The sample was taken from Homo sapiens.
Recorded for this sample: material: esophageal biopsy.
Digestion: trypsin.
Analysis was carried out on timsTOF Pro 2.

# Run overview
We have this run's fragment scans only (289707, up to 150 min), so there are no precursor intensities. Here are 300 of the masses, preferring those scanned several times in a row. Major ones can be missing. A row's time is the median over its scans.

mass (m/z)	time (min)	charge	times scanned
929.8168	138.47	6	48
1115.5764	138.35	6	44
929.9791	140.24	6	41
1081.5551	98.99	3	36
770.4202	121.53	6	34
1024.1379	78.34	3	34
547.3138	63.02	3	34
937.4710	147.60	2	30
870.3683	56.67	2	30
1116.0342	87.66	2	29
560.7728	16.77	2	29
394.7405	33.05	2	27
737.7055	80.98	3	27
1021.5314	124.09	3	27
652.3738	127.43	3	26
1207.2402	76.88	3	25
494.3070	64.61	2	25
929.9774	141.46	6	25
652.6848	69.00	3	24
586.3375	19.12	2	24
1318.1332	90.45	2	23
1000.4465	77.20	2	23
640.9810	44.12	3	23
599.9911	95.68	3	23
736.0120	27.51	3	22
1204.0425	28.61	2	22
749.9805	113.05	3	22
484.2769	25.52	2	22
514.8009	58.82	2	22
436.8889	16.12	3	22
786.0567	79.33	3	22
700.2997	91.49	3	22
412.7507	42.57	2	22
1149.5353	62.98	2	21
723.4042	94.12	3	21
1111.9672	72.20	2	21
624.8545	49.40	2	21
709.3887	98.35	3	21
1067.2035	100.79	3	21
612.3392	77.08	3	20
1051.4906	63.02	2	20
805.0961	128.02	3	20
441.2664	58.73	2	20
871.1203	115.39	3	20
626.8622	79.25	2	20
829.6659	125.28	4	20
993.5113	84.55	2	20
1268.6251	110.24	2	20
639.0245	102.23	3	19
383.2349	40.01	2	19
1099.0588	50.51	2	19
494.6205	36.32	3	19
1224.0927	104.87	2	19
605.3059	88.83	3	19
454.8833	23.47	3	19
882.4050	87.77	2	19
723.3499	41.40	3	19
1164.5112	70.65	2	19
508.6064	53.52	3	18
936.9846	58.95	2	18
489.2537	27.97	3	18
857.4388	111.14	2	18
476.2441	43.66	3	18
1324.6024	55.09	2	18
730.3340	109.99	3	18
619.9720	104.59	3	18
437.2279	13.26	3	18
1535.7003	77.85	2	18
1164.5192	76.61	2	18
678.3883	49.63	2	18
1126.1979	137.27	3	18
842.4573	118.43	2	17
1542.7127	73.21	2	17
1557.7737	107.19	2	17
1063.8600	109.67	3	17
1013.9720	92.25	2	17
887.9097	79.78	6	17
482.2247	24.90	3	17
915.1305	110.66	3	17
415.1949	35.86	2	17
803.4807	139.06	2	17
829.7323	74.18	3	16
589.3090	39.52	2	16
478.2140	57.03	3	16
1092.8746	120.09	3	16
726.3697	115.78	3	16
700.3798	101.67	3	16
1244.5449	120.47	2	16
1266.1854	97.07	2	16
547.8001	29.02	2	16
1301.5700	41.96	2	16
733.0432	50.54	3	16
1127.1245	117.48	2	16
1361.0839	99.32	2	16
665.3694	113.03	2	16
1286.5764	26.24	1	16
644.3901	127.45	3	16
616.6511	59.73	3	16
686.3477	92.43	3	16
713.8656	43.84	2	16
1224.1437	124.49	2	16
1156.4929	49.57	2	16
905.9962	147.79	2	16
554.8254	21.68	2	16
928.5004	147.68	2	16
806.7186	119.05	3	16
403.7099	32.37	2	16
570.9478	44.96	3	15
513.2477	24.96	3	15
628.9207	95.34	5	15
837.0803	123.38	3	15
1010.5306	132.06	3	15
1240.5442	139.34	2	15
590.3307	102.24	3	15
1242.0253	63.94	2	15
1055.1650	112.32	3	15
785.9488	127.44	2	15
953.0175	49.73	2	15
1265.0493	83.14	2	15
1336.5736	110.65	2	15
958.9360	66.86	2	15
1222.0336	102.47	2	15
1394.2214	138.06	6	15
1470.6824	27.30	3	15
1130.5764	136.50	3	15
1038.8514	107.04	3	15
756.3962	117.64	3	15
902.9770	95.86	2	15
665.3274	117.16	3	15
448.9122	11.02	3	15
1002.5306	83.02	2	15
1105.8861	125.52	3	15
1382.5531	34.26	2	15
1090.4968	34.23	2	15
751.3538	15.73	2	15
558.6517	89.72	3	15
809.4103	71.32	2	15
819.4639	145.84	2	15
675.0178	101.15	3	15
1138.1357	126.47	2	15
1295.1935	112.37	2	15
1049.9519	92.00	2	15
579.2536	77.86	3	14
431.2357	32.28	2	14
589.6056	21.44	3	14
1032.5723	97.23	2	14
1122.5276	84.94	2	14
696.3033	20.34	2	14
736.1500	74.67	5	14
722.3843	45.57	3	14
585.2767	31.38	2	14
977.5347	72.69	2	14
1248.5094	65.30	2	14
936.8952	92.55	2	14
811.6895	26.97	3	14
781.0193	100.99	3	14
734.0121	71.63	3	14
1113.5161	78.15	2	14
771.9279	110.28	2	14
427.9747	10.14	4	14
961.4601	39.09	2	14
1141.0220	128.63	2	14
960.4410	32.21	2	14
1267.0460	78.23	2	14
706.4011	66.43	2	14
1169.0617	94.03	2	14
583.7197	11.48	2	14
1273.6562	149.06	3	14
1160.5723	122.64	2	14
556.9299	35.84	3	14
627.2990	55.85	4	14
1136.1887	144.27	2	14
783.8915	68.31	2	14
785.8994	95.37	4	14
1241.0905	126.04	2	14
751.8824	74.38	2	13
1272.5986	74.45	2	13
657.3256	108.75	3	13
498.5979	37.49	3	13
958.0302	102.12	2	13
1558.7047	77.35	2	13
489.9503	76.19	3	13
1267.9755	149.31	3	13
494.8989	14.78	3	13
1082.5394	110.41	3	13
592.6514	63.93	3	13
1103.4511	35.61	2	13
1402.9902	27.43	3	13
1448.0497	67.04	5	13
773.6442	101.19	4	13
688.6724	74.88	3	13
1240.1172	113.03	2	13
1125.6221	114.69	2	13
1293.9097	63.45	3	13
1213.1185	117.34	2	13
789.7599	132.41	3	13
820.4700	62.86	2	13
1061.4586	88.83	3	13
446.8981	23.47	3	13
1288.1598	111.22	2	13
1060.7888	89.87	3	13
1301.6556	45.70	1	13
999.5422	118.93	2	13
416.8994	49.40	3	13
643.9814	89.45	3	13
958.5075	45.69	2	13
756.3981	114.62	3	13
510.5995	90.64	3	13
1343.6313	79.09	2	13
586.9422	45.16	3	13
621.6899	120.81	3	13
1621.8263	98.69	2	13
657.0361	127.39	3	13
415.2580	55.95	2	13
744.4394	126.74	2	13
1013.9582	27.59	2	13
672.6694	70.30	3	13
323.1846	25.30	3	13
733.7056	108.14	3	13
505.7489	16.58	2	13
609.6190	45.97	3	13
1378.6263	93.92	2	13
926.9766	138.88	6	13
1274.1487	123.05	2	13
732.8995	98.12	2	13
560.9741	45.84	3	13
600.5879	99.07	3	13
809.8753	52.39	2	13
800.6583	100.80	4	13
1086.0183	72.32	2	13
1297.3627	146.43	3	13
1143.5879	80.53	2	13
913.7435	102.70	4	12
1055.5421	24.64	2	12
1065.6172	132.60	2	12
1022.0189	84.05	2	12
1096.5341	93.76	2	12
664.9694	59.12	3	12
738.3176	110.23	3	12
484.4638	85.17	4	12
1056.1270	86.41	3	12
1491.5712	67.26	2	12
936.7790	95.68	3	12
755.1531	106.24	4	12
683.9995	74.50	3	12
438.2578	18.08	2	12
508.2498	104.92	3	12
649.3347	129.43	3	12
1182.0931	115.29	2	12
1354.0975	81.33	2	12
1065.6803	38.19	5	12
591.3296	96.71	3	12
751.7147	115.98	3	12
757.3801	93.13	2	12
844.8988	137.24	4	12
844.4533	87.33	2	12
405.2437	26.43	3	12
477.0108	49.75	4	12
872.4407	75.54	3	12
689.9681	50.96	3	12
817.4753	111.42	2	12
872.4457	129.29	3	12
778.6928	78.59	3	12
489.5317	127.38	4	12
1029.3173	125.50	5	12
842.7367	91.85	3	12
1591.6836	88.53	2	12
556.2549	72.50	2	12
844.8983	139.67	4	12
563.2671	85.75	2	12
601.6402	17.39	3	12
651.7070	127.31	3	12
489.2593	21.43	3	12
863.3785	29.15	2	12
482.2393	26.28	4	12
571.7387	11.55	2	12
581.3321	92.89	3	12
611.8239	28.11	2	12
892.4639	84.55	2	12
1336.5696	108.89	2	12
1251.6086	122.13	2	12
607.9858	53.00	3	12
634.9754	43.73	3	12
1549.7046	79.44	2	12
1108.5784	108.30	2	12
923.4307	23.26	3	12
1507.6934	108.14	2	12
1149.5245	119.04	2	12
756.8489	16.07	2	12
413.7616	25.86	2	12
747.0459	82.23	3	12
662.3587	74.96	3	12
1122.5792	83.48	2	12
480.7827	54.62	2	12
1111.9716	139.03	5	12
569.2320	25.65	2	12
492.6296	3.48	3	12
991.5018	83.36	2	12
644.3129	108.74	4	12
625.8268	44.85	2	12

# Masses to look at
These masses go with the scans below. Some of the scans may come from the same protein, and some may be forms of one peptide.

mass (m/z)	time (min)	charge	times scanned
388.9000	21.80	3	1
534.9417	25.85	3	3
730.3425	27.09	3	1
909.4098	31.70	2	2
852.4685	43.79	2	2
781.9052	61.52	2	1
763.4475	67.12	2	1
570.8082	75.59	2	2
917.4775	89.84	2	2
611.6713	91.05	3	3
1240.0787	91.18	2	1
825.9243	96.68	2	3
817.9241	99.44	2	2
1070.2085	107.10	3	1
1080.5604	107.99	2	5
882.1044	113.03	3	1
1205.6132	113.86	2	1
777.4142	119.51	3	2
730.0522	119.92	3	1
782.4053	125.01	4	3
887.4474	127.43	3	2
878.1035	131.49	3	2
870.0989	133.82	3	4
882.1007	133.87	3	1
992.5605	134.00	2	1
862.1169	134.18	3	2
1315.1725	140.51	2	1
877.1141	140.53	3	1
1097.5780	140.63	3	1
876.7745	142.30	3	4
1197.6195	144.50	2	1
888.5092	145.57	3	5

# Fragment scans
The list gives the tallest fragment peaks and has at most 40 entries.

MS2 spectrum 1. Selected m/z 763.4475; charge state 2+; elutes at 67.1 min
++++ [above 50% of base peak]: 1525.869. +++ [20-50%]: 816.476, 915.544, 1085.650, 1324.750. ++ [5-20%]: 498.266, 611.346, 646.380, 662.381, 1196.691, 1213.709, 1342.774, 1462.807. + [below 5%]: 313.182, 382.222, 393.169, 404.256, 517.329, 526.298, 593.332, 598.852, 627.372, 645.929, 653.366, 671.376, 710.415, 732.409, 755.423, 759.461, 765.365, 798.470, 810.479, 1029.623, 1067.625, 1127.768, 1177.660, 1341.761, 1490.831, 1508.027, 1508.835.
Peptide call: ALQQGLVGLELKEK 0.99
Source protein: Epiplakin (EPPK1, P58107)
Fragment matches: {"404.256": "y3", "517.329": "y4", "646.380": "y5", "759.461": "y6", "816.476": "y7", "915.544": "y8", "1085.650": "y10", "1213.709": "y11", "1341.761": "y12", "671.376": "y12(2+)", "313.182": "b3", "498.266": "b5", "611.346": "b6", "710.415": "b7", "798.470": "y7-H2O", "1067.625": "y10-H2O", "1196.691": "y11-NH3", "598.852": "y11-NH3(2+)", "1324.750": "y12-NH3", "662.381": "y12-H2O(2+)", "593.332": "b6-H2O"}

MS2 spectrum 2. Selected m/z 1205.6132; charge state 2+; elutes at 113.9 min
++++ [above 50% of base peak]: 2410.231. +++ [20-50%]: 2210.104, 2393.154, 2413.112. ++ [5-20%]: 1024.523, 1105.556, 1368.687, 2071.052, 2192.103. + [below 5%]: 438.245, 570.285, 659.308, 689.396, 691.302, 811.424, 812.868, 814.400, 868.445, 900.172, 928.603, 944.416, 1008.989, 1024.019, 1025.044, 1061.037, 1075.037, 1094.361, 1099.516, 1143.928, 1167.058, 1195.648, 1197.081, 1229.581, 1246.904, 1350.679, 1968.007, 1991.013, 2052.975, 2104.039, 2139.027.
Peptide call: VTPGSGALQGQSVSVW[Oxidation]ELLFYR 0.35
Source protein: Epiplakin (EPPK1, P58107), if the peptide is right
Fragment matches: {"2210.104": "y20", "1105.556": "y20(2+)", "570.285": "b7", "811.424": "b9", "868.445": "b10", "1024.523": "y7-H2O", "2192.103": "y20-H2O", "1350.679": "b15-H2O", "2410.231": "parent"}

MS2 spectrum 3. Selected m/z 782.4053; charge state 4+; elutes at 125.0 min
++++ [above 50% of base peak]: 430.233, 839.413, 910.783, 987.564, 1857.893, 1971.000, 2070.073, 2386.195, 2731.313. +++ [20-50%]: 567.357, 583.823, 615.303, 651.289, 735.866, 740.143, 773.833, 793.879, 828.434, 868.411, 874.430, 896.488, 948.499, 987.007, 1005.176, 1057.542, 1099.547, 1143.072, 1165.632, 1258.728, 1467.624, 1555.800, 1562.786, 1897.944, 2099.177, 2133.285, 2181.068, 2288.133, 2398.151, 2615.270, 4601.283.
Peptide call: LGLLDTQTSQVLTAVDKDNKFFFDPSAR 0.90
Source protein: Epiplakin (EPPK1, P58107)
Fragment matches: {"430.233": "y4", "839.413": "y7", "793.879": "y13(2+)", "1857.893": "y16", "1971.000": "y17", "2070.073": "y18", "1099.547": "y19(2+)", "1143.072": "y20(2+)", "2386.195": "y21", "2615.270": "y23", "910.783": "y24(3+)", "1005.176": "y27(3+)", "1057.542": "b10", "2181.068": "y19-NH3"}

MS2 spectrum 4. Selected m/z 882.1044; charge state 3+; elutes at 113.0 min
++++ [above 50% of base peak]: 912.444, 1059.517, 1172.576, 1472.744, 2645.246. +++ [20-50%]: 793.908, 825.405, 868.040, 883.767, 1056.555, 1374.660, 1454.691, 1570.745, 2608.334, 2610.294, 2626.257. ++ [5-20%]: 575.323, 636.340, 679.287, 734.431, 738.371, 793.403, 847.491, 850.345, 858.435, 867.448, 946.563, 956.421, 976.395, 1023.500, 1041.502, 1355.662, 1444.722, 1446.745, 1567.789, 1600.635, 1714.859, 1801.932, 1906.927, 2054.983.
Peptide call: GQFQGRPVSVW[Oxidation]DVLFSSYLSEAR 0.40
Source protein: Epiplakin (EPPK1, P58107), if the peptide is right
Fragment matches: {"575.323": "y5", "738.371": "y6", "825.405": "y7", "912.444": "y8", "1059.517": "y9", "1172.576": "y10", "636.340": "y11(2+)", "1056.555": "b10", "1472.744": "b13", "793.403": "b14(2+)", "1906.927": "b17", "1041.502": "y9-H2O", "1570.745": "y13-H2O", "1355.662": "b12-H2O", "1454.691": "b13-H2O", "1567.789": "b14-H2O", "1714.859": "b15-H2O", "858.435": "b15-NH3(2+)", "1801.932": "b16-H2O", "1444.722": "a13"}

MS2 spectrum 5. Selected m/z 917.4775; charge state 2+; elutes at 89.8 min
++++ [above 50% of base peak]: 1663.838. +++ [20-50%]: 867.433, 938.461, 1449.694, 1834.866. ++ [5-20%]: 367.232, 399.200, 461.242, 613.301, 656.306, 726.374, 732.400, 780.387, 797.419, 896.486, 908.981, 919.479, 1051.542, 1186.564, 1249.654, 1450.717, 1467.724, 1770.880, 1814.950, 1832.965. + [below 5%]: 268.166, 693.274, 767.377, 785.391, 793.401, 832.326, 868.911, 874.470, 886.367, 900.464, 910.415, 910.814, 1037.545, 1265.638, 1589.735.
Peptide call: AVPVW[Oxidation]DVLASGYVSGAAR 0.90
Source protein: Epiplakin (EPPK1, P58107)
Fragment matches: {"461.242": "y5", "780.387": "y8", "867.433": "y9", "938.461": "y10", "1051.542": "y11", "1265.638": "y13", "1467.724": "y14", "1663.838": "y16", "268.166": "b3", "367.232": "b4", "896.486": "b8", "1449.694": "y14-H2O", "1450.717": "y14-NH3", "908.981": "parent-NH3(2+)", "399.200": "internal-PVW[Oxidation]", "726.374": "internal-PVW[Oxidation]DVL"}

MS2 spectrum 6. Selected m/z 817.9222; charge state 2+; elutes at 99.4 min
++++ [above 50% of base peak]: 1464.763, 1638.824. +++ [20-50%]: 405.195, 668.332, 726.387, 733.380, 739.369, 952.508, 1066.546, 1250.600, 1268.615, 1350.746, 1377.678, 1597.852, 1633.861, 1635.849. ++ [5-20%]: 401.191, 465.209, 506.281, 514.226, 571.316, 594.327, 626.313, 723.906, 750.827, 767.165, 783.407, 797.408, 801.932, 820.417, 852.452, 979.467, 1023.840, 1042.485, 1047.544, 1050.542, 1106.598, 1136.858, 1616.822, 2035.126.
Peptide call: AVPVW[Oxidation]DVLASGYVSR 0.40
Source protein: Epiplakin (EPPK1, P58107), if the peptide is right
Fragment matches: {"668.332": "y6", "739.369": "y7", "852.452": "y8", "1066.546": "y10", "1268.615": "y11", "1250.600": "y11-H2O", "514.226": "internal-PVW[Oxidation]D"}

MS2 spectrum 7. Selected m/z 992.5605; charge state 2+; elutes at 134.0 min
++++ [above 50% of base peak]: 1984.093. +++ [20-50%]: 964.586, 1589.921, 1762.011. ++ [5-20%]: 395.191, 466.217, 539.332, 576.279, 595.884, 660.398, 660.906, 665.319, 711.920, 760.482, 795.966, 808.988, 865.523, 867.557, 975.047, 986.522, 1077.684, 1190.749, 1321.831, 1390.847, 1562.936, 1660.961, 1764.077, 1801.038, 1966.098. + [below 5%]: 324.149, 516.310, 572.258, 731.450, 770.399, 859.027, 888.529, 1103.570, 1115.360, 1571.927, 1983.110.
Peptide call: GVLRPGTALVLLEAQAATGF 0.90
Source protein: Epiplakin (EPPK1, P58107)
Fragment matches: {"324.149": "y3", "395.191": "y4", "466.217": "y5", "665.319": "y7", "865.523": "b9", "964.586": "b10", "1077.684": "b11", "539.332": "b11(2+)", "1190.749": "b12", "595.884": "b12(2+)", "660.398": "b13(2+)", "1390.847": "b14", "1589.921": "b16", "1660.961": "b17", "1762.011": "b18", "576.279": "y6-H2O", "1571.927": "b16-H2O", "1801.038": "b19-H2O"}

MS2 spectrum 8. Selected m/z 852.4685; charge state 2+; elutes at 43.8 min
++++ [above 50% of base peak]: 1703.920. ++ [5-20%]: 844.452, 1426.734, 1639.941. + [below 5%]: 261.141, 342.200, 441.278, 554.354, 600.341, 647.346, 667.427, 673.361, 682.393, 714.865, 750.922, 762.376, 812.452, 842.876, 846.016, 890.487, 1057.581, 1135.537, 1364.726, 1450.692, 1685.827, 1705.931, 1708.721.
Peptide call: IVEVLLM[Oxidation]KDRETNK 0.90
Source protein: RNA-binding motif protein, X chromosome (RBMX, P38159) (or a close relative)
Fragment matches: {"647.346": "y5", "762.376": "y6", "342.200": "b3", "441.278": "b4", "554.354": "b5", "667.427": "b6", "1057.581": "b9", "673.361": "y11-NH3(2+)", "1426.734": "b12-NH3"}

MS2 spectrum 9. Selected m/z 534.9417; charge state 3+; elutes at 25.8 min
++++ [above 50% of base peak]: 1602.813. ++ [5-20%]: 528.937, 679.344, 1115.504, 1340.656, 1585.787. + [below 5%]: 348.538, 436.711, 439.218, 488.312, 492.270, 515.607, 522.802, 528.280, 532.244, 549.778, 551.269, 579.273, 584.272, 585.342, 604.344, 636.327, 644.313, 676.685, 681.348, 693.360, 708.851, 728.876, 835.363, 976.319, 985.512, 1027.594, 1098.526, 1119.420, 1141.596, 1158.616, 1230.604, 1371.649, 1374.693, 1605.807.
Peptide call: EVSEDRRQDLLSR 0.90
Source protein: Epiplakin (EPPK1, P58107)
Fragment matches: {"488.312": "y4", "1158.616": "y9", "1374.693": "y11", "436.711": "b7(2+)", "1115.504": "b9", "585.342": "y5-H2O", "1141.596": "y9-NH3", "679.344": "y11-NH3(2+)", "728.876": "y12-NH3(2+)", "528.937": "parent-H2O(3+)"}

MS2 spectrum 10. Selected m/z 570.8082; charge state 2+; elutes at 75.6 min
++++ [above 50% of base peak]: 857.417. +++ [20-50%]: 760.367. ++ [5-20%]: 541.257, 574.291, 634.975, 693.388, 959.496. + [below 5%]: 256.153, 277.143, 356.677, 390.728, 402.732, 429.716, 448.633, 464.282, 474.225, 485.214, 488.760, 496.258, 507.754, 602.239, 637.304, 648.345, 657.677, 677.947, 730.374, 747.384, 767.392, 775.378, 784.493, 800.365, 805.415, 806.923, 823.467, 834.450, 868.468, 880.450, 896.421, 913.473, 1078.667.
Peptide call: GLIPWEQAAR 0.30
Source protein: Epiplakin (EPPK1, P58107), if the peptide is right
Fragment matches: {"574.291": "y5", "760.367": "y6", "857.417": "y7"}

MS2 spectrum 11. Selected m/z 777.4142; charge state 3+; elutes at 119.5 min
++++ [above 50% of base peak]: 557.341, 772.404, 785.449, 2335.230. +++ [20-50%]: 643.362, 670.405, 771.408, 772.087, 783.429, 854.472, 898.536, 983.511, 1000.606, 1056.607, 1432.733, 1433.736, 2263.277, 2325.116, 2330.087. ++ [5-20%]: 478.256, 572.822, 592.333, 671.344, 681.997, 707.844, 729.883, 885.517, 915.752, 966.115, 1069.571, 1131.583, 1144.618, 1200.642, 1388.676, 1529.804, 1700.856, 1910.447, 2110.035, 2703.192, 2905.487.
Peptide call: AAREELLAEFGSGTLDLPALTR 0.90
Source protein: Epiplakin (EPPK1, P58107)
Fragment matches: {"557.341": "y5", "785.449": "y7", "898.536": "y8", "1056.607": "y10", "1200.642": "y12", "783.429": "b7", "854.472": "b8", "983.511": "b9", "1432.733": "b14", "729.883": "y14-H2O(2+)", "1529.804": "y15-H2O", "707.844": "b14-H2O(2+)", "1069.571": "b21-H2O(2+)", "771.408": "parent-H2O(3+)", "1433.736": "b14 13C"}

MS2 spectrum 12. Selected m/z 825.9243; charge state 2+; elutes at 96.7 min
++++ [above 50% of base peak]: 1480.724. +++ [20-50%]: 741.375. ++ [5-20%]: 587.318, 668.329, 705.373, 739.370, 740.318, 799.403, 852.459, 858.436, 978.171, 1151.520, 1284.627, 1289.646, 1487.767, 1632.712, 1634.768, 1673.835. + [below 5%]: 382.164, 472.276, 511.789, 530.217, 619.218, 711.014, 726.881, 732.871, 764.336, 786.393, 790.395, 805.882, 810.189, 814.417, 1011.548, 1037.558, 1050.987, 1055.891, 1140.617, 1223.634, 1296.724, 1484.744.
Peptide call: AVPVW[Dioxidation]DVLASGYVSR 0.40
Source protein: Epiplakin (EPPK1, P58107), if the peptide is right
Fragment matches: {"668.329": "y6", "739.370": "y7", "852.459": "y8", "1284.627": "y11", "1480.724": "y13", "790.395": "y14(2+)", "799.403": "b7"}

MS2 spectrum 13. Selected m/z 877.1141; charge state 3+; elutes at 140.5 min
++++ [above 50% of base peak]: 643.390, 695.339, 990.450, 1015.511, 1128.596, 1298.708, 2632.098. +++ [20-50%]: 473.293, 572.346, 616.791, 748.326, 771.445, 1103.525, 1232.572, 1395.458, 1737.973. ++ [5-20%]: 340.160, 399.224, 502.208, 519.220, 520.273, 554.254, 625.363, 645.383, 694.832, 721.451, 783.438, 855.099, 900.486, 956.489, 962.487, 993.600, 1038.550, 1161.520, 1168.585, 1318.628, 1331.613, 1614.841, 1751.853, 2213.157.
Peptide call: SM[Oxidation]GGAVSAAELLEVGILDEQAVQGLR 0.90
Source protein: Epiplakin (EPPK1, P58107)
Fragment matches: {"572.346": "y5", "643.390": "y6", "771.445": "y7", "900.486": "y8", "1015.511": "y9", "1128.596": "y10", "1298.708": "y12", "519.220": "b6", "748.326": "b9", "990.450": "b11", "1103.525": "b12", "1232.572": "b13", "1614.841": "b17", "1168.585": "b13-CH4SO", "399.224": "internal-LEVG"}

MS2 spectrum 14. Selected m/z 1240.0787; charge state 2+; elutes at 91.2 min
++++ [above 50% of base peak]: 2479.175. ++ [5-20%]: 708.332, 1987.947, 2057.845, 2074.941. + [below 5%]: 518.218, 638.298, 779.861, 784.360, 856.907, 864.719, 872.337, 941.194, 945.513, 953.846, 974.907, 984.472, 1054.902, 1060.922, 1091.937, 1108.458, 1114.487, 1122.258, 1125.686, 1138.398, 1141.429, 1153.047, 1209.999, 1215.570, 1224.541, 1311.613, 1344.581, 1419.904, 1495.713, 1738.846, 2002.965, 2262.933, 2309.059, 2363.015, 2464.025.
Peptide call: AVTGYTDPYTGQQISLFQAM[Dioxidation]QK 0.25
Source protein: Epiplakin (EPPK1, P58107), if the peptide is right
Fragment matches: {"784.360": "y6", "984.472": "y8", "1987.947": "y17", "2309.059": "y20", "708.332": "b7", "1495.713": "b14", "2479.175": "parent"}

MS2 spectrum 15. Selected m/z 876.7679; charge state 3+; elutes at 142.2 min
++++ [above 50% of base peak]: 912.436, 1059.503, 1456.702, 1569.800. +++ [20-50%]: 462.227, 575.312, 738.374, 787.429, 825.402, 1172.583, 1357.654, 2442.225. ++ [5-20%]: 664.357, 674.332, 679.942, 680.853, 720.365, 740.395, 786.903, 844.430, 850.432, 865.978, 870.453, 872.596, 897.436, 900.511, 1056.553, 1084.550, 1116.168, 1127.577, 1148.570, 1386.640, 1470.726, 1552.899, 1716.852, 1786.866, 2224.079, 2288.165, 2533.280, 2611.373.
Peptide call: GQFQGRPVSVWDVLFSSYLSEAR 0.99
Source protein: Epiplakin (EPPK1, P58107)
Fragment matches: {"462.227": "y4", "575.312": "y5", "738.374": "y6", "825.402": "y7", "912.436": "y8", "1059.503": "y9", "1172.583": "y10", "1084.550": "y19(2+)", "1148.570": "y20(2+)", "674.332": "b6", "870.453": "b8", "1056.553": "b10", "1357.654": "b12", "1456.702": "b13", "1569.800": "b14", "1716.852": "b15", "720.365": "y6-H2O", "850.432": "b15-NH3(2+)", "1786.866": "b16-NH3"}

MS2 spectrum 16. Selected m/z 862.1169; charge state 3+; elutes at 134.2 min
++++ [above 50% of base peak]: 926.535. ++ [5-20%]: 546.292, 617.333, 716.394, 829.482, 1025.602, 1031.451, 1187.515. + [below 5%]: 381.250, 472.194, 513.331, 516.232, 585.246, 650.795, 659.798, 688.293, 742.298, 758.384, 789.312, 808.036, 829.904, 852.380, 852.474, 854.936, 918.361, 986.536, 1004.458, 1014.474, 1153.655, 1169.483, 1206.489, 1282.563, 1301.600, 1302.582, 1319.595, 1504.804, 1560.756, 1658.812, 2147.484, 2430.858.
Peptide call: TSIEDQDELSSLLQVPLVAGTVNR 0.90
Source protein: Eukaryotic translation initiation factor 6 (EIF6, P56537)
Fragment matches: {"546.292": "y5", "617.333": "y6", "716.394": "y7", "829.482": "y8", "926.535": "y9", "1025.602": "y10", "1153.655": "y11", "789.312": "b7", "918.361": "b8", "1031.451": "b9", "1658.812": "b15", "1187.515": "b11-H2O"}

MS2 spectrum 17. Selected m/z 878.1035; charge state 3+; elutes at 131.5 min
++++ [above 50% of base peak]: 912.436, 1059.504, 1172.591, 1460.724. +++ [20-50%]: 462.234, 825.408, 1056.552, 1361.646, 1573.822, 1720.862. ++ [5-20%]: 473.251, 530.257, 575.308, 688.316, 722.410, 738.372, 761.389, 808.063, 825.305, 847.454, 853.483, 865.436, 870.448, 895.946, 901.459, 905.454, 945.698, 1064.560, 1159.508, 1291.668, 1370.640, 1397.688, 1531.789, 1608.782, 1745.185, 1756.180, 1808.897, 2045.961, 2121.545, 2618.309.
Peptide call: GQFQGRPVSVW[Trp->Kynurenin]DVLFSSYLSEAR 0.40
Source protein: Epiplakin (EPPK1, P58107), if the peptide is right
Fragment matches: {"462.234": "y4", "575.308": "y5", "738.372": "y6", "825.408": "y7", "912.436": "y8", "1059.504": "y9", "530.257": "y9(2+)", "1172.591": "y10", "870.448": "b8", "1056.552": "b10", "1361.646": "b12", "1460.724": "b13", "1573.822": "b14", "1720.862": "b15", "895.946": "b16-NH3(2+)"}

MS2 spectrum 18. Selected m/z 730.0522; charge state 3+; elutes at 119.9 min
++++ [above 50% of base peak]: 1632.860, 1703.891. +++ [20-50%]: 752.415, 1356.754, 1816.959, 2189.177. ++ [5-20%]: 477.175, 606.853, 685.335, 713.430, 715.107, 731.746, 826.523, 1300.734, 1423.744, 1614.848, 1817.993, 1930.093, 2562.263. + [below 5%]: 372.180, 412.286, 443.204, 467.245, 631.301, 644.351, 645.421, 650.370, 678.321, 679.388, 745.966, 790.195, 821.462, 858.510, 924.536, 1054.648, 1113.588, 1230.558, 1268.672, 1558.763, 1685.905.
Peptide call: EELLAEFGSGTLDLPALTRR 0.99
Source protein: Epiplakin (EPPK1, P58107)
Fragment matches: {"713.430": "y6", "826.523": "y7", "1054.648": "y9", "606.853": "y11(2+)", "650.370": "y12(2+)", "1356.754": "y13", "752.415": "y14(2+)", "1632.860": "y15", "1703.891": "y16", "1816.959": "y17", "1930.093": "y18", "372.180": "b3", "685.335": "b6", "924.536": "y8-NH3", "1614.848": "y15-H2O", "1685.905": "y16-H2O", "467.245": "b4-H2O"}

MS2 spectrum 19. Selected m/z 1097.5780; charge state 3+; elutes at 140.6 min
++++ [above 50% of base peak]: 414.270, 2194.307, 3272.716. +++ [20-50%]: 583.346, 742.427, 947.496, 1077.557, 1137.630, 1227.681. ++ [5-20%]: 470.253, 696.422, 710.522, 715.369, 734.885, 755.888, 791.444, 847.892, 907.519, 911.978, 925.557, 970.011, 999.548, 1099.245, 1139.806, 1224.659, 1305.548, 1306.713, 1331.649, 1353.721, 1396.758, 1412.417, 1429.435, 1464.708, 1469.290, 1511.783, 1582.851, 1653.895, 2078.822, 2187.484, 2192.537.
Peptide call: LLDAGIITQETLEALAQGTQSPAQVAEQPAVK 0.90
Source protein: Epiplakin (EPPK1, P58107)
Fragment matches: {"414.270": "y4", "1137.630": "y11", "1224.659": "y12", "755.888": "y15(2+)", "911.978": "y18(2+)", "947.496": "y19(2+)", "470.253": "b5", "583.346": "b6", "696.422": "b7", "907.519": "b9-H2O"}

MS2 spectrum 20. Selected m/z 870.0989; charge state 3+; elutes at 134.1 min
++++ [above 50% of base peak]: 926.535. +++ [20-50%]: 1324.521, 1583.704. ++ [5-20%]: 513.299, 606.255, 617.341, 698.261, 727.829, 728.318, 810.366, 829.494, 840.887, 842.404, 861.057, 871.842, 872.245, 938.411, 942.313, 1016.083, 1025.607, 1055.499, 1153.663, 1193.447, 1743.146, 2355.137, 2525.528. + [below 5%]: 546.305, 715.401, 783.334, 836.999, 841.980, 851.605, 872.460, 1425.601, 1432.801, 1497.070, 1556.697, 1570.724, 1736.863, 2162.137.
Peptide call: TSIEDQDELSSLLQVPLVAGTVNR, carrying an aluminium ion in place of three protons (+23.958 Da) at an undetermined site 0.40
Source protein: Eukaryotic translation initiation factor 6 (EIF6, P56537), if the peptide is right
Fragment matches: {"546.305": "y5", "617.341": "y6", "829.494": "y8", "926.535": "y9", "1025.607": "y10", "513.299": "y10(2+)", "1153.663": "y11", "698.261": "b6", "942.313": "b8", "1583.704": "b14"}

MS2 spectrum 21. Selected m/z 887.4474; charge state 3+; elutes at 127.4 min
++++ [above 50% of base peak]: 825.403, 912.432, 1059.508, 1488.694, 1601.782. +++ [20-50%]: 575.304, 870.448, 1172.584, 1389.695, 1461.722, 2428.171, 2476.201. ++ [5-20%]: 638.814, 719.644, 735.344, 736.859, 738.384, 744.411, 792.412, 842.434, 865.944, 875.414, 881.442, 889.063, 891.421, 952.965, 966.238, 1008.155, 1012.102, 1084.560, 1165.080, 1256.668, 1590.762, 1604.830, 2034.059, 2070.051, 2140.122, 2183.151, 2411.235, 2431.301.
Peptide call: GQFQGRPVSVW[Dioxidation]DVLFSSYLSEAR 0.35
Source protein: Epiplakin (EPPK1, P58107), if the peptide is right
Fragment matches: {"575.304": "y5", "738.384": "y6", "825.403": "y7", "912.432": "y8", "1059.508": "y9", "1172.584": "y10", "870.448": "b8", "1488.694": "b13", "1601.782": "b14", "792.412": "b14-H2O(2+)", "865.944": "b15-H2O(2+)", "952.965": "b17-H2O(2+)", "881.442": "parent-H2O(3+)"}

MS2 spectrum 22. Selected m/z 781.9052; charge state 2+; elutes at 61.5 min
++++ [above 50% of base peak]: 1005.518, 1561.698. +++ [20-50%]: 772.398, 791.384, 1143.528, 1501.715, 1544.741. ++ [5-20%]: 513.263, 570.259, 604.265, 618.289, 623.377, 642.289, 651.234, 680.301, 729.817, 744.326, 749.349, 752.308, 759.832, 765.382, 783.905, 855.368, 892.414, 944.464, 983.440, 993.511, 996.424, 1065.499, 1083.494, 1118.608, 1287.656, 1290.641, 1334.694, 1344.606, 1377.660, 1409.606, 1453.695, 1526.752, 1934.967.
Peptide call: TQNTITISELGTER 0.60
Source protein: Phospholipid-transporting ATPase IC (ATP8B1, O43520), if the peptide is right
Fragment matches: {"791.384": "y7", "1005.518": "y9", "1118.608": "y10"}

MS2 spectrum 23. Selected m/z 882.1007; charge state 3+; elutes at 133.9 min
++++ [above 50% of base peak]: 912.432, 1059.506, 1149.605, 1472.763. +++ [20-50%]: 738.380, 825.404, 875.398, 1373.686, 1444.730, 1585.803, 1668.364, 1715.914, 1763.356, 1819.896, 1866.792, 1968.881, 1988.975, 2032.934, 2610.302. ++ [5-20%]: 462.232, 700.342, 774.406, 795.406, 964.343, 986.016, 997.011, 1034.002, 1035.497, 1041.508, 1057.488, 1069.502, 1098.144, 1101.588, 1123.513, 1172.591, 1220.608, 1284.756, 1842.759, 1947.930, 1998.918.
Peptide call: GQFQGRPVSVW[Oxidation]DVLFSSYLSEAR 0.25 or GQFQGRP[Oxidation]VSVWDVLFSSYLSEAR 0.10
Localization is not certain.
Source protein: Epiplakin (EPPK1, P58107), if the peptide is right
Fragment matches (best match): {"462.232": "y4", "738.380": "y6", "825.404": "y7", "912.432": "y8", "1059.506": "y9", "1172.591": "y10", "986.016": "y17(2+)", "1373.686": "b12", "1585.803": "b14", "1819.896": "b16", "1035.497": "b18(2+)", "1041.508": "y9-H2O"}

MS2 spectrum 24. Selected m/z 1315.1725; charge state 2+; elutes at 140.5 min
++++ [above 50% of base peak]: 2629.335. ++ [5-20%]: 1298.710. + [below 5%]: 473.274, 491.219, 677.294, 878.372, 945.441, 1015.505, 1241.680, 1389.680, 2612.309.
Peptide call: SM[Oxidation]GGAVSAAELLEVGILDEQAVQGLR 0.60
Source protein: Epiplakin (EPPK1, P58107), if the peptide is right
Fragment matches: {"473.274": "y4", "1015.505": "y9", "1241.680": "y11", "1298.710": "y12", "677.294": "b8", "2629.335": "parent"}

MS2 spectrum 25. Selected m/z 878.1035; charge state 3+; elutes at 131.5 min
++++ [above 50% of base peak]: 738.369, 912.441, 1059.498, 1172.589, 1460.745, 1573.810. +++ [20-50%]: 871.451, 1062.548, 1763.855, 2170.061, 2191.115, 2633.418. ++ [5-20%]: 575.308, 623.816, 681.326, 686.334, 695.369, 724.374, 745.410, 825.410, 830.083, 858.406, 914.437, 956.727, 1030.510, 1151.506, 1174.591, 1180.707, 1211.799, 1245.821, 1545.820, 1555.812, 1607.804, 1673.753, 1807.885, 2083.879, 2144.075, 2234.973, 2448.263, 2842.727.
Peptide call: GQFQGRPVSVW[Trp->Kynurenin]DVLFSSYLSEAR 0.35
Source protein: Epiplakin (EPPK1, P58107), if the peptide is right
Fragment matches: {"575.308": "y5", "738.369": "y6", "825.410": "y7", "912.441": "y8", "1059.498": "y9", "1172.589": "y10", "623.816": "b11(2+)", "681.326": "b12(2+)", "1460.745": "b13", "1573.810": "b14", "1807.885": "b16", "1555.812": "b14-H2O"}

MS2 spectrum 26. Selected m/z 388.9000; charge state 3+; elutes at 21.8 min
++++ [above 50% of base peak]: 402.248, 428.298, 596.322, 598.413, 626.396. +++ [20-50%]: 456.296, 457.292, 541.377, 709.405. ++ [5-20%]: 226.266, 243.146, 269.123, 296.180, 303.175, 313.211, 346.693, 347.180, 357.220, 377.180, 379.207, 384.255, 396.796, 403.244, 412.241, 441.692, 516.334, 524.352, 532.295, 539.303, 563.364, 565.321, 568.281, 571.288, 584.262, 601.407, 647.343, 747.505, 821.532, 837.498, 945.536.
Peptide call: RVTVLGHVQR 0.99
Source protein: ATP-dependent 6-phosphofructokinase, liver type (PFKL, P17858) (or a close relative)
Fragment matches: {"303.175": "y2", "402.248": "y3", "539.303": "y4", "596.322": "y5", "709.405": "y6", "357.220": "b3", "456.296": "b4", "626.396": "b6", "346.693": "y6-NH3(2+)", "428.298": "a4"}

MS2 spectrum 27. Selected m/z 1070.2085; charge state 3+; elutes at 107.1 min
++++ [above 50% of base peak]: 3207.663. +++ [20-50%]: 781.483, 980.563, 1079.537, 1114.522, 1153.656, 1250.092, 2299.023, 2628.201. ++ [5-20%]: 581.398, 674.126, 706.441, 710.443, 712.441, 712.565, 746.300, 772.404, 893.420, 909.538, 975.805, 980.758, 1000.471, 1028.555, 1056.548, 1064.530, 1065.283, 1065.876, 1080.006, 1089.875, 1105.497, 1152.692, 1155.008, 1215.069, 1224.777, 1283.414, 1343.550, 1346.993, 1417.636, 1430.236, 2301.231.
Peptide call: VALALLEAQAATGTIM[Oxidation]DPHSPESLSVDEAVR[Deamidated] 0.30
Source protein: Epiplakin (EPPK1, P58107), if the peptide is right
Fragment matches: {"1000.471": "y18(2+)", "1250.092": "y24(2+)", "2628.201": "y25", "975.805": "y28(3+)", "581.398": "b6", "710.443": "b7", "781.483": "b8", "909.538": "b9", "980.563": "b10", "1064.530": "parent-NH3(3+)"}

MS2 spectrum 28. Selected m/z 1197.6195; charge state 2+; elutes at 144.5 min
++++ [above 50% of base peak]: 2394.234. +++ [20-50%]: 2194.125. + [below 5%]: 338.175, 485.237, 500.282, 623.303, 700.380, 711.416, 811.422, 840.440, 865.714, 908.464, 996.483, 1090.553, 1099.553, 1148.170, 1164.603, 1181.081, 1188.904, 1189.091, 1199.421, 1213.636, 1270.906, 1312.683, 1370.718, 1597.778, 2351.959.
Peptide call: VTPGSGALQGQSVSVWELLFYR 0.60
Source protein: Epiplakin (EPPK1, P58107), if the peptide is right
Fragment matches: {"711.416": "y5", "2194.125": "y20", "811.422": "b9", "1164.603": "b13-H2O", "1189.091": "parent-NH3(2+)", "2394.234": "parent"}

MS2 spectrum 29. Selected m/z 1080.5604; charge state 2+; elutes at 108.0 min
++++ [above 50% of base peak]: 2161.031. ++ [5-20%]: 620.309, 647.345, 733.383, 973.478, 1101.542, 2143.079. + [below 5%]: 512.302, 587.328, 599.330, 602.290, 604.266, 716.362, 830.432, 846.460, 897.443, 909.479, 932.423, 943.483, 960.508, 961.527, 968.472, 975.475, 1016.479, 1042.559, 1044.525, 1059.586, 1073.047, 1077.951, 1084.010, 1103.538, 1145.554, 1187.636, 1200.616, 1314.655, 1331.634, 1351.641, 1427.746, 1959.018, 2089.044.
Peptide call: SNFSLAILNVGAPAAGM[Oxidation]NAAVR 0.90
Source protein: ATP-dependent 6-phosphofructokinase, liver type (PFKL, P17858)
Fragment matches: {"973.478": "y10", "1044.525": "y11", "1101.542": "y12", "1200.616": "y13", "1314.655": "y14", "1427.746": "y15", "1959.018": "y20", "620.309": "b6", "733.383": "b7", "846.460": "b8", "960.508": "b9", "1059.586": "b10", "1187.636": "b12", "602.290": "b6-H2O", "716.362": "b7-NH3", "943.483": "b9-NH3", "1042.559": "b10-NH3"}
Apparently also in the isolation window: LIGEVSSGSGETFSYPDFLR (2+), giving b5 512.302, y5 647.345, y7 897.443, b11 1016.479, y9 1145.554

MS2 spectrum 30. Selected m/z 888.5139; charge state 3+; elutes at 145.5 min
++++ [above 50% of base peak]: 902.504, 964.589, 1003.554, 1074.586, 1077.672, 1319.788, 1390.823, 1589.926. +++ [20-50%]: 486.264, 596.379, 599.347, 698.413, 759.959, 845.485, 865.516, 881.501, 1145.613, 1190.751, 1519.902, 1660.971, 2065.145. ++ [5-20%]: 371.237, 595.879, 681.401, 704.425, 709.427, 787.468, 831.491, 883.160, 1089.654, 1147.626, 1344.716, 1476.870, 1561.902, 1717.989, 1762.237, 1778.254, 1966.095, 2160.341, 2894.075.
Compared with scan 7, the neutral mass is about 679.41 Da heavier. Shared peaks include scan 7's b9, b10, b11, b12, b12(2+), b14, b16 and b17. Shifted by that mass: that scan's y3 to 1003.554 (y9 here), y4 to 1074.586 (y10 here), y5 to 1145.613 (y11 here), y7 to 1344.716 (y13 here).
Peptide call: GVLRPGTALVLLEAQAATGFVIDPVR 0.99
Source protein: Epiplakin (EPPK1, P58107)
Fragment matches: {"371.237": "y3", "486.264": "y4", "599.347": "y5", "698.413": "y6", "845.485": "y7", "902.504": "y8", "1003.554": "y9", "1074.586": "y10", "1145.613": "y11", "1344.716": "y13", "681.401": "b7", "865.516": "b9", "964.589": "b10", "1077.672": "b11", "1190.751": "b12", "595.879": "b12(2+)", "1319.788": "b13", "1390.823": "b14", "759.959": "b15(2+)", "1589.926": "b16", "1660.971": "b17", "881.501": "b18(2+)", "1966.095": "b20", "2065.145": "b21"}

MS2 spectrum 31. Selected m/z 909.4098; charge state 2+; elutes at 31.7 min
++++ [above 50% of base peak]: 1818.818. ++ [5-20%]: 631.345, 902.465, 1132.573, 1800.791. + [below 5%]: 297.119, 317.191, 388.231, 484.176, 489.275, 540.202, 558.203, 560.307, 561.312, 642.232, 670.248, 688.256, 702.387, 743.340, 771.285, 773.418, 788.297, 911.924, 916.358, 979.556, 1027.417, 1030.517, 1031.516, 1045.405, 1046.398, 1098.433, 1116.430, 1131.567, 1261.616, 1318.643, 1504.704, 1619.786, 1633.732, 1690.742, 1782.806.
Peptide call: EGQGEGETQEAAAATAAAR 0.99
Source protein: Epiplakin (EPPK1, P58107)
Fragment matches: {"317.191": "y3", "388.231": "y4", "489.275": "y5", "560.307": "y6", "631.345": "y7", "702.387": "y8", "773.418": "y9", "902.465": "y10", "1030.517": "y11", "1131.567": "y12", "558.203": "b6", "788.297": "b8", "916.358": "b9", "1045.405": "b10", "1116.430": "b11", "743.340": "y16-H2O(2+)", "297.119": "b3-H2O", "484.176": "b5-NH3", "540.202": "b6-H2O", "771.285": "b8-NH3", "1098.433": "b11-H2O"}

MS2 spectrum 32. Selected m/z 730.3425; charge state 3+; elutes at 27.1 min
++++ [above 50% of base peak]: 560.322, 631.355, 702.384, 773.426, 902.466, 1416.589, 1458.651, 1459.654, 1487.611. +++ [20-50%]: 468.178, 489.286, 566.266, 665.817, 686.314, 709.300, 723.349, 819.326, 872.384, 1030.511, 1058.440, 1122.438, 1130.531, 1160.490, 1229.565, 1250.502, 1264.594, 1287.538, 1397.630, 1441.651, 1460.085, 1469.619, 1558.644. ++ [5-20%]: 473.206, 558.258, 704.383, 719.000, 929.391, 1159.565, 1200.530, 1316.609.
Against scan 31, the neutral mass is about 371.20 Da heavier. Recurring here: scan 31's y5, y7, y8, y9, y10 and y11. Shifted by that mass: scan 31's b6 to 929.391 (b9 here), b9 to 1287.538 (b12 here), b10 to 1416.589 (b13 here), b11 to 1487.611 (b14 here).
Peptide call: SQREGQGEGETQEAAAATAAAR 0.99
Source protein: Epiplakin (EPPK1, P58107)
Fragment matches: {"489.286": "y5", "560.322": "y6", "631.355": "y7", "702.384": "y8", "773.426": "y9", "902.466": "y10", "1030.511": "y11", "558.258": "b5", "686.314": "b6", "872.384": "b8", "929.391": "b9", "1058.440": "b10", "1287.538": "b12", "1416.589": "b13", "1487.611": "b14", "1558.644": "b15", "1469.619": "b14-H2O"}

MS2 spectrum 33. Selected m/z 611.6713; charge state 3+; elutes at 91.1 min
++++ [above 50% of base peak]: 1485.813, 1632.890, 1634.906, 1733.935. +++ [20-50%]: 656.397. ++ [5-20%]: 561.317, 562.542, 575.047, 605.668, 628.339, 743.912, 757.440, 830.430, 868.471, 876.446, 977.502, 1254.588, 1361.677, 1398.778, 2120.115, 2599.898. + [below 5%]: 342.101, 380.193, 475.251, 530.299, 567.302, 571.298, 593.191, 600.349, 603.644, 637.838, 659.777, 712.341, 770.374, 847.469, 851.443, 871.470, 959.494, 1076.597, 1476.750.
Peptide call: VTFSGLRDTVTPGELLK 0.99
Source protein: Epiplakin (EPPK1, P58107)
Fragment matches: {"656.397": "y6", "757.440": "y7", "1398.778": "y13", "1485.813": "y14", "1632.890": "y15", "1733.935": "y16", "876.446": "b8", "977.502": "b9", "637.838": "b12(2+)", "959.494": "b9-H2O", "605.668": "parent-H2O(3+)"}

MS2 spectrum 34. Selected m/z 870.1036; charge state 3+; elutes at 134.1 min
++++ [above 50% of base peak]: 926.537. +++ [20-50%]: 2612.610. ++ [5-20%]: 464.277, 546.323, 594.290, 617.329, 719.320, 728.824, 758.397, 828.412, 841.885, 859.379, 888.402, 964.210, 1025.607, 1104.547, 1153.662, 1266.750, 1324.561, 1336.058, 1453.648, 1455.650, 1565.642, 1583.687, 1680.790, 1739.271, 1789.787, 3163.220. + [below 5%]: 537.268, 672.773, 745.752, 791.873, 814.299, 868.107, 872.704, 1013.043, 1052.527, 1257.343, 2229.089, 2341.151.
Peptide call: TSIEDQDELSSLLQVPLVAGTVNR plus an aluminium ion in place of three protons (+23.958 Da), site not determined 0.40
Source protein: Eukaryotic translation initiation factor 6 (EIF6, P56537), if the peptide is right
Fragment matches: {"617.329": "y6", "926.537": "y9", "1025.607": "y10", "1153.662": "y11", "1266.750": "y12", "1455.650": "b13", "1583.687": "b14", "1324.561": "b12-H2O"}

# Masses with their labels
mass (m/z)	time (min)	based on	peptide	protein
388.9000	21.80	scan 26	RVTVLGHVQR	PFKL (or a close relative)
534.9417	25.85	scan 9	EVSEDRRQDLLSR	EPPK1
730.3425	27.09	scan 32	SQREGQGEGETQEAAAATAAAR	EPPK1
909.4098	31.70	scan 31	EGQGEGETQEAAAATAAAR	EPPK1
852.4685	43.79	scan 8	IVEVLLM[Oxidation]KDRETNK	RBMX (or a close relative)
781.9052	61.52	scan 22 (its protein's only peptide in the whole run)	TQNTITISELGTER (uncertain)	ATP8B1, if the peptide is right (rests on one peptide)
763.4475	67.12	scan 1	ALQQGLVGLELKEK	EPPK1
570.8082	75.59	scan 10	GLIPWEQAAR (only a guess)	EPPK1, if the peptide is right
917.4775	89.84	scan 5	AVPVW[Oxidation]DVLASGYVSGAAR	EPPK1
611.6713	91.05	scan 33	VTFSGLRDTVTPGELLK	EPPK1
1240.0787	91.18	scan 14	AVTGYTDPYTGQQISLFQAM[Dioxidation]QK (only a guess)	EPPK1, if the peptide is right
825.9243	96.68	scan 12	AVPVW[Dioxidation]DVLASGYVSR (only a guess)	EPPK1, if the peptide is right
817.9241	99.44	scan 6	AVPVW[Oxidation]DVLASGYVSR (only a guess)	EPPK1, if the peptide is right
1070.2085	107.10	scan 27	VALALLEAQAATGTIM[Oxidation]DPHSPESLSVDEAVR[Deamidated] (only a guess)	EPPK1, if the peptide is right
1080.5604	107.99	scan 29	SNFSLAILNVGAPAAGM[Oxidation]NAAVR	PFKL
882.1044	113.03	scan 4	GQFQGRPVSVW[Oxidation]DVLFSSYLSEAR (only a guess)	EPPK1, if the peptide is right
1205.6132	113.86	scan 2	VTPGSGALQGQSVSVW[Oxidation]ELLFYR (only a guess)	EPPK1, if the peptide is right
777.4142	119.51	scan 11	AAREELLAEFGSGTLDLPALTR	EPPK1
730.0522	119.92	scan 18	EELLAEFGSGTLDLPALTRR	EPPK1
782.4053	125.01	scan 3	LGLLDTQTSQVLTAVDKDNKFFFDPSAR	EPPK1
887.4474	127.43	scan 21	GQFQGRPVSVW[Dioxidation]DVLFSSYLSEAR (only a guess)	EPPK1, if the peptide is right
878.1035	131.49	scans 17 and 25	GQFQGRPVSVW[Trp->Kynurenin]DVLFSSYLSEAR (only a guess)	EPPK1, if the peptide is right
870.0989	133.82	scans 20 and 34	TSIEDQDELSSLLQVPLVAGTVNR with an aluminium ion in place of three protons (+23.958 Da) (unlocalised) (only a guess)	EIF6, if the peptide is right
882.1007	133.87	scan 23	GQFQGRPVSVW[Oxidation]DVLFSSYLSEAR (only a guess)	EPPK1, if the peptide is right
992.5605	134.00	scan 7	GVLRPGTALVLLEAQAATGF	EPPK1
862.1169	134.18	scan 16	TSIEDQDELSSLLQVPLVAGTVNR	EIF6
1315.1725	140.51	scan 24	SM[Oxidation]GGAVSAAELLEVGILDEQAVQGLR (uncertain)	EPPK1, if the peptide is right
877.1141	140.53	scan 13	SM[Oxidation]GGAVSAAELLEVGILDEQAVQGLR	EPPK1
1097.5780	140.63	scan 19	LLDAGIITQETLEALAQGTQSPAQVAEQPAVK	EPPK1
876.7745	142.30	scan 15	GQFQGRPVSVWDVLFSSYLSEAR	EPPK1
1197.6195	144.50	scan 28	VTPGSGALQGQSVSVWELLFYR (uncertain)	EPPK1, if the peptide is right
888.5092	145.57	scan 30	GVLRPGTALVLLEAQAATGFVIDPVR	EPPK1

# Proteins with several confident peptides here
- Scans 1, 3, 5, 7, 9, 11, 13, 15, 18, 19, 30, 31, 32 and 33: 14 peptides of Epiplakin (EPPK1, P58107). These scans cover residues 98-111, 237-262, 558-574, 1208-1239, 1382-1409, 2252-2277, 2462-2474, 2548-2570, 2650-2672, 3678-3699 and 4670-4687 of its 5088 residues. Scans 2, 4, 6, 10, 12, 14, 17, 21, 23, 24, 25, 27 and 28 may belong here too.
- Scans 26 and 29: 2 peptides of ATP-dependent 6-phosphofructokinase, liver type (PFKL, P17858). These scans cover residues 292-301 and 398-419 of its 780 residues. 1 of the peptides could also come from a close relative.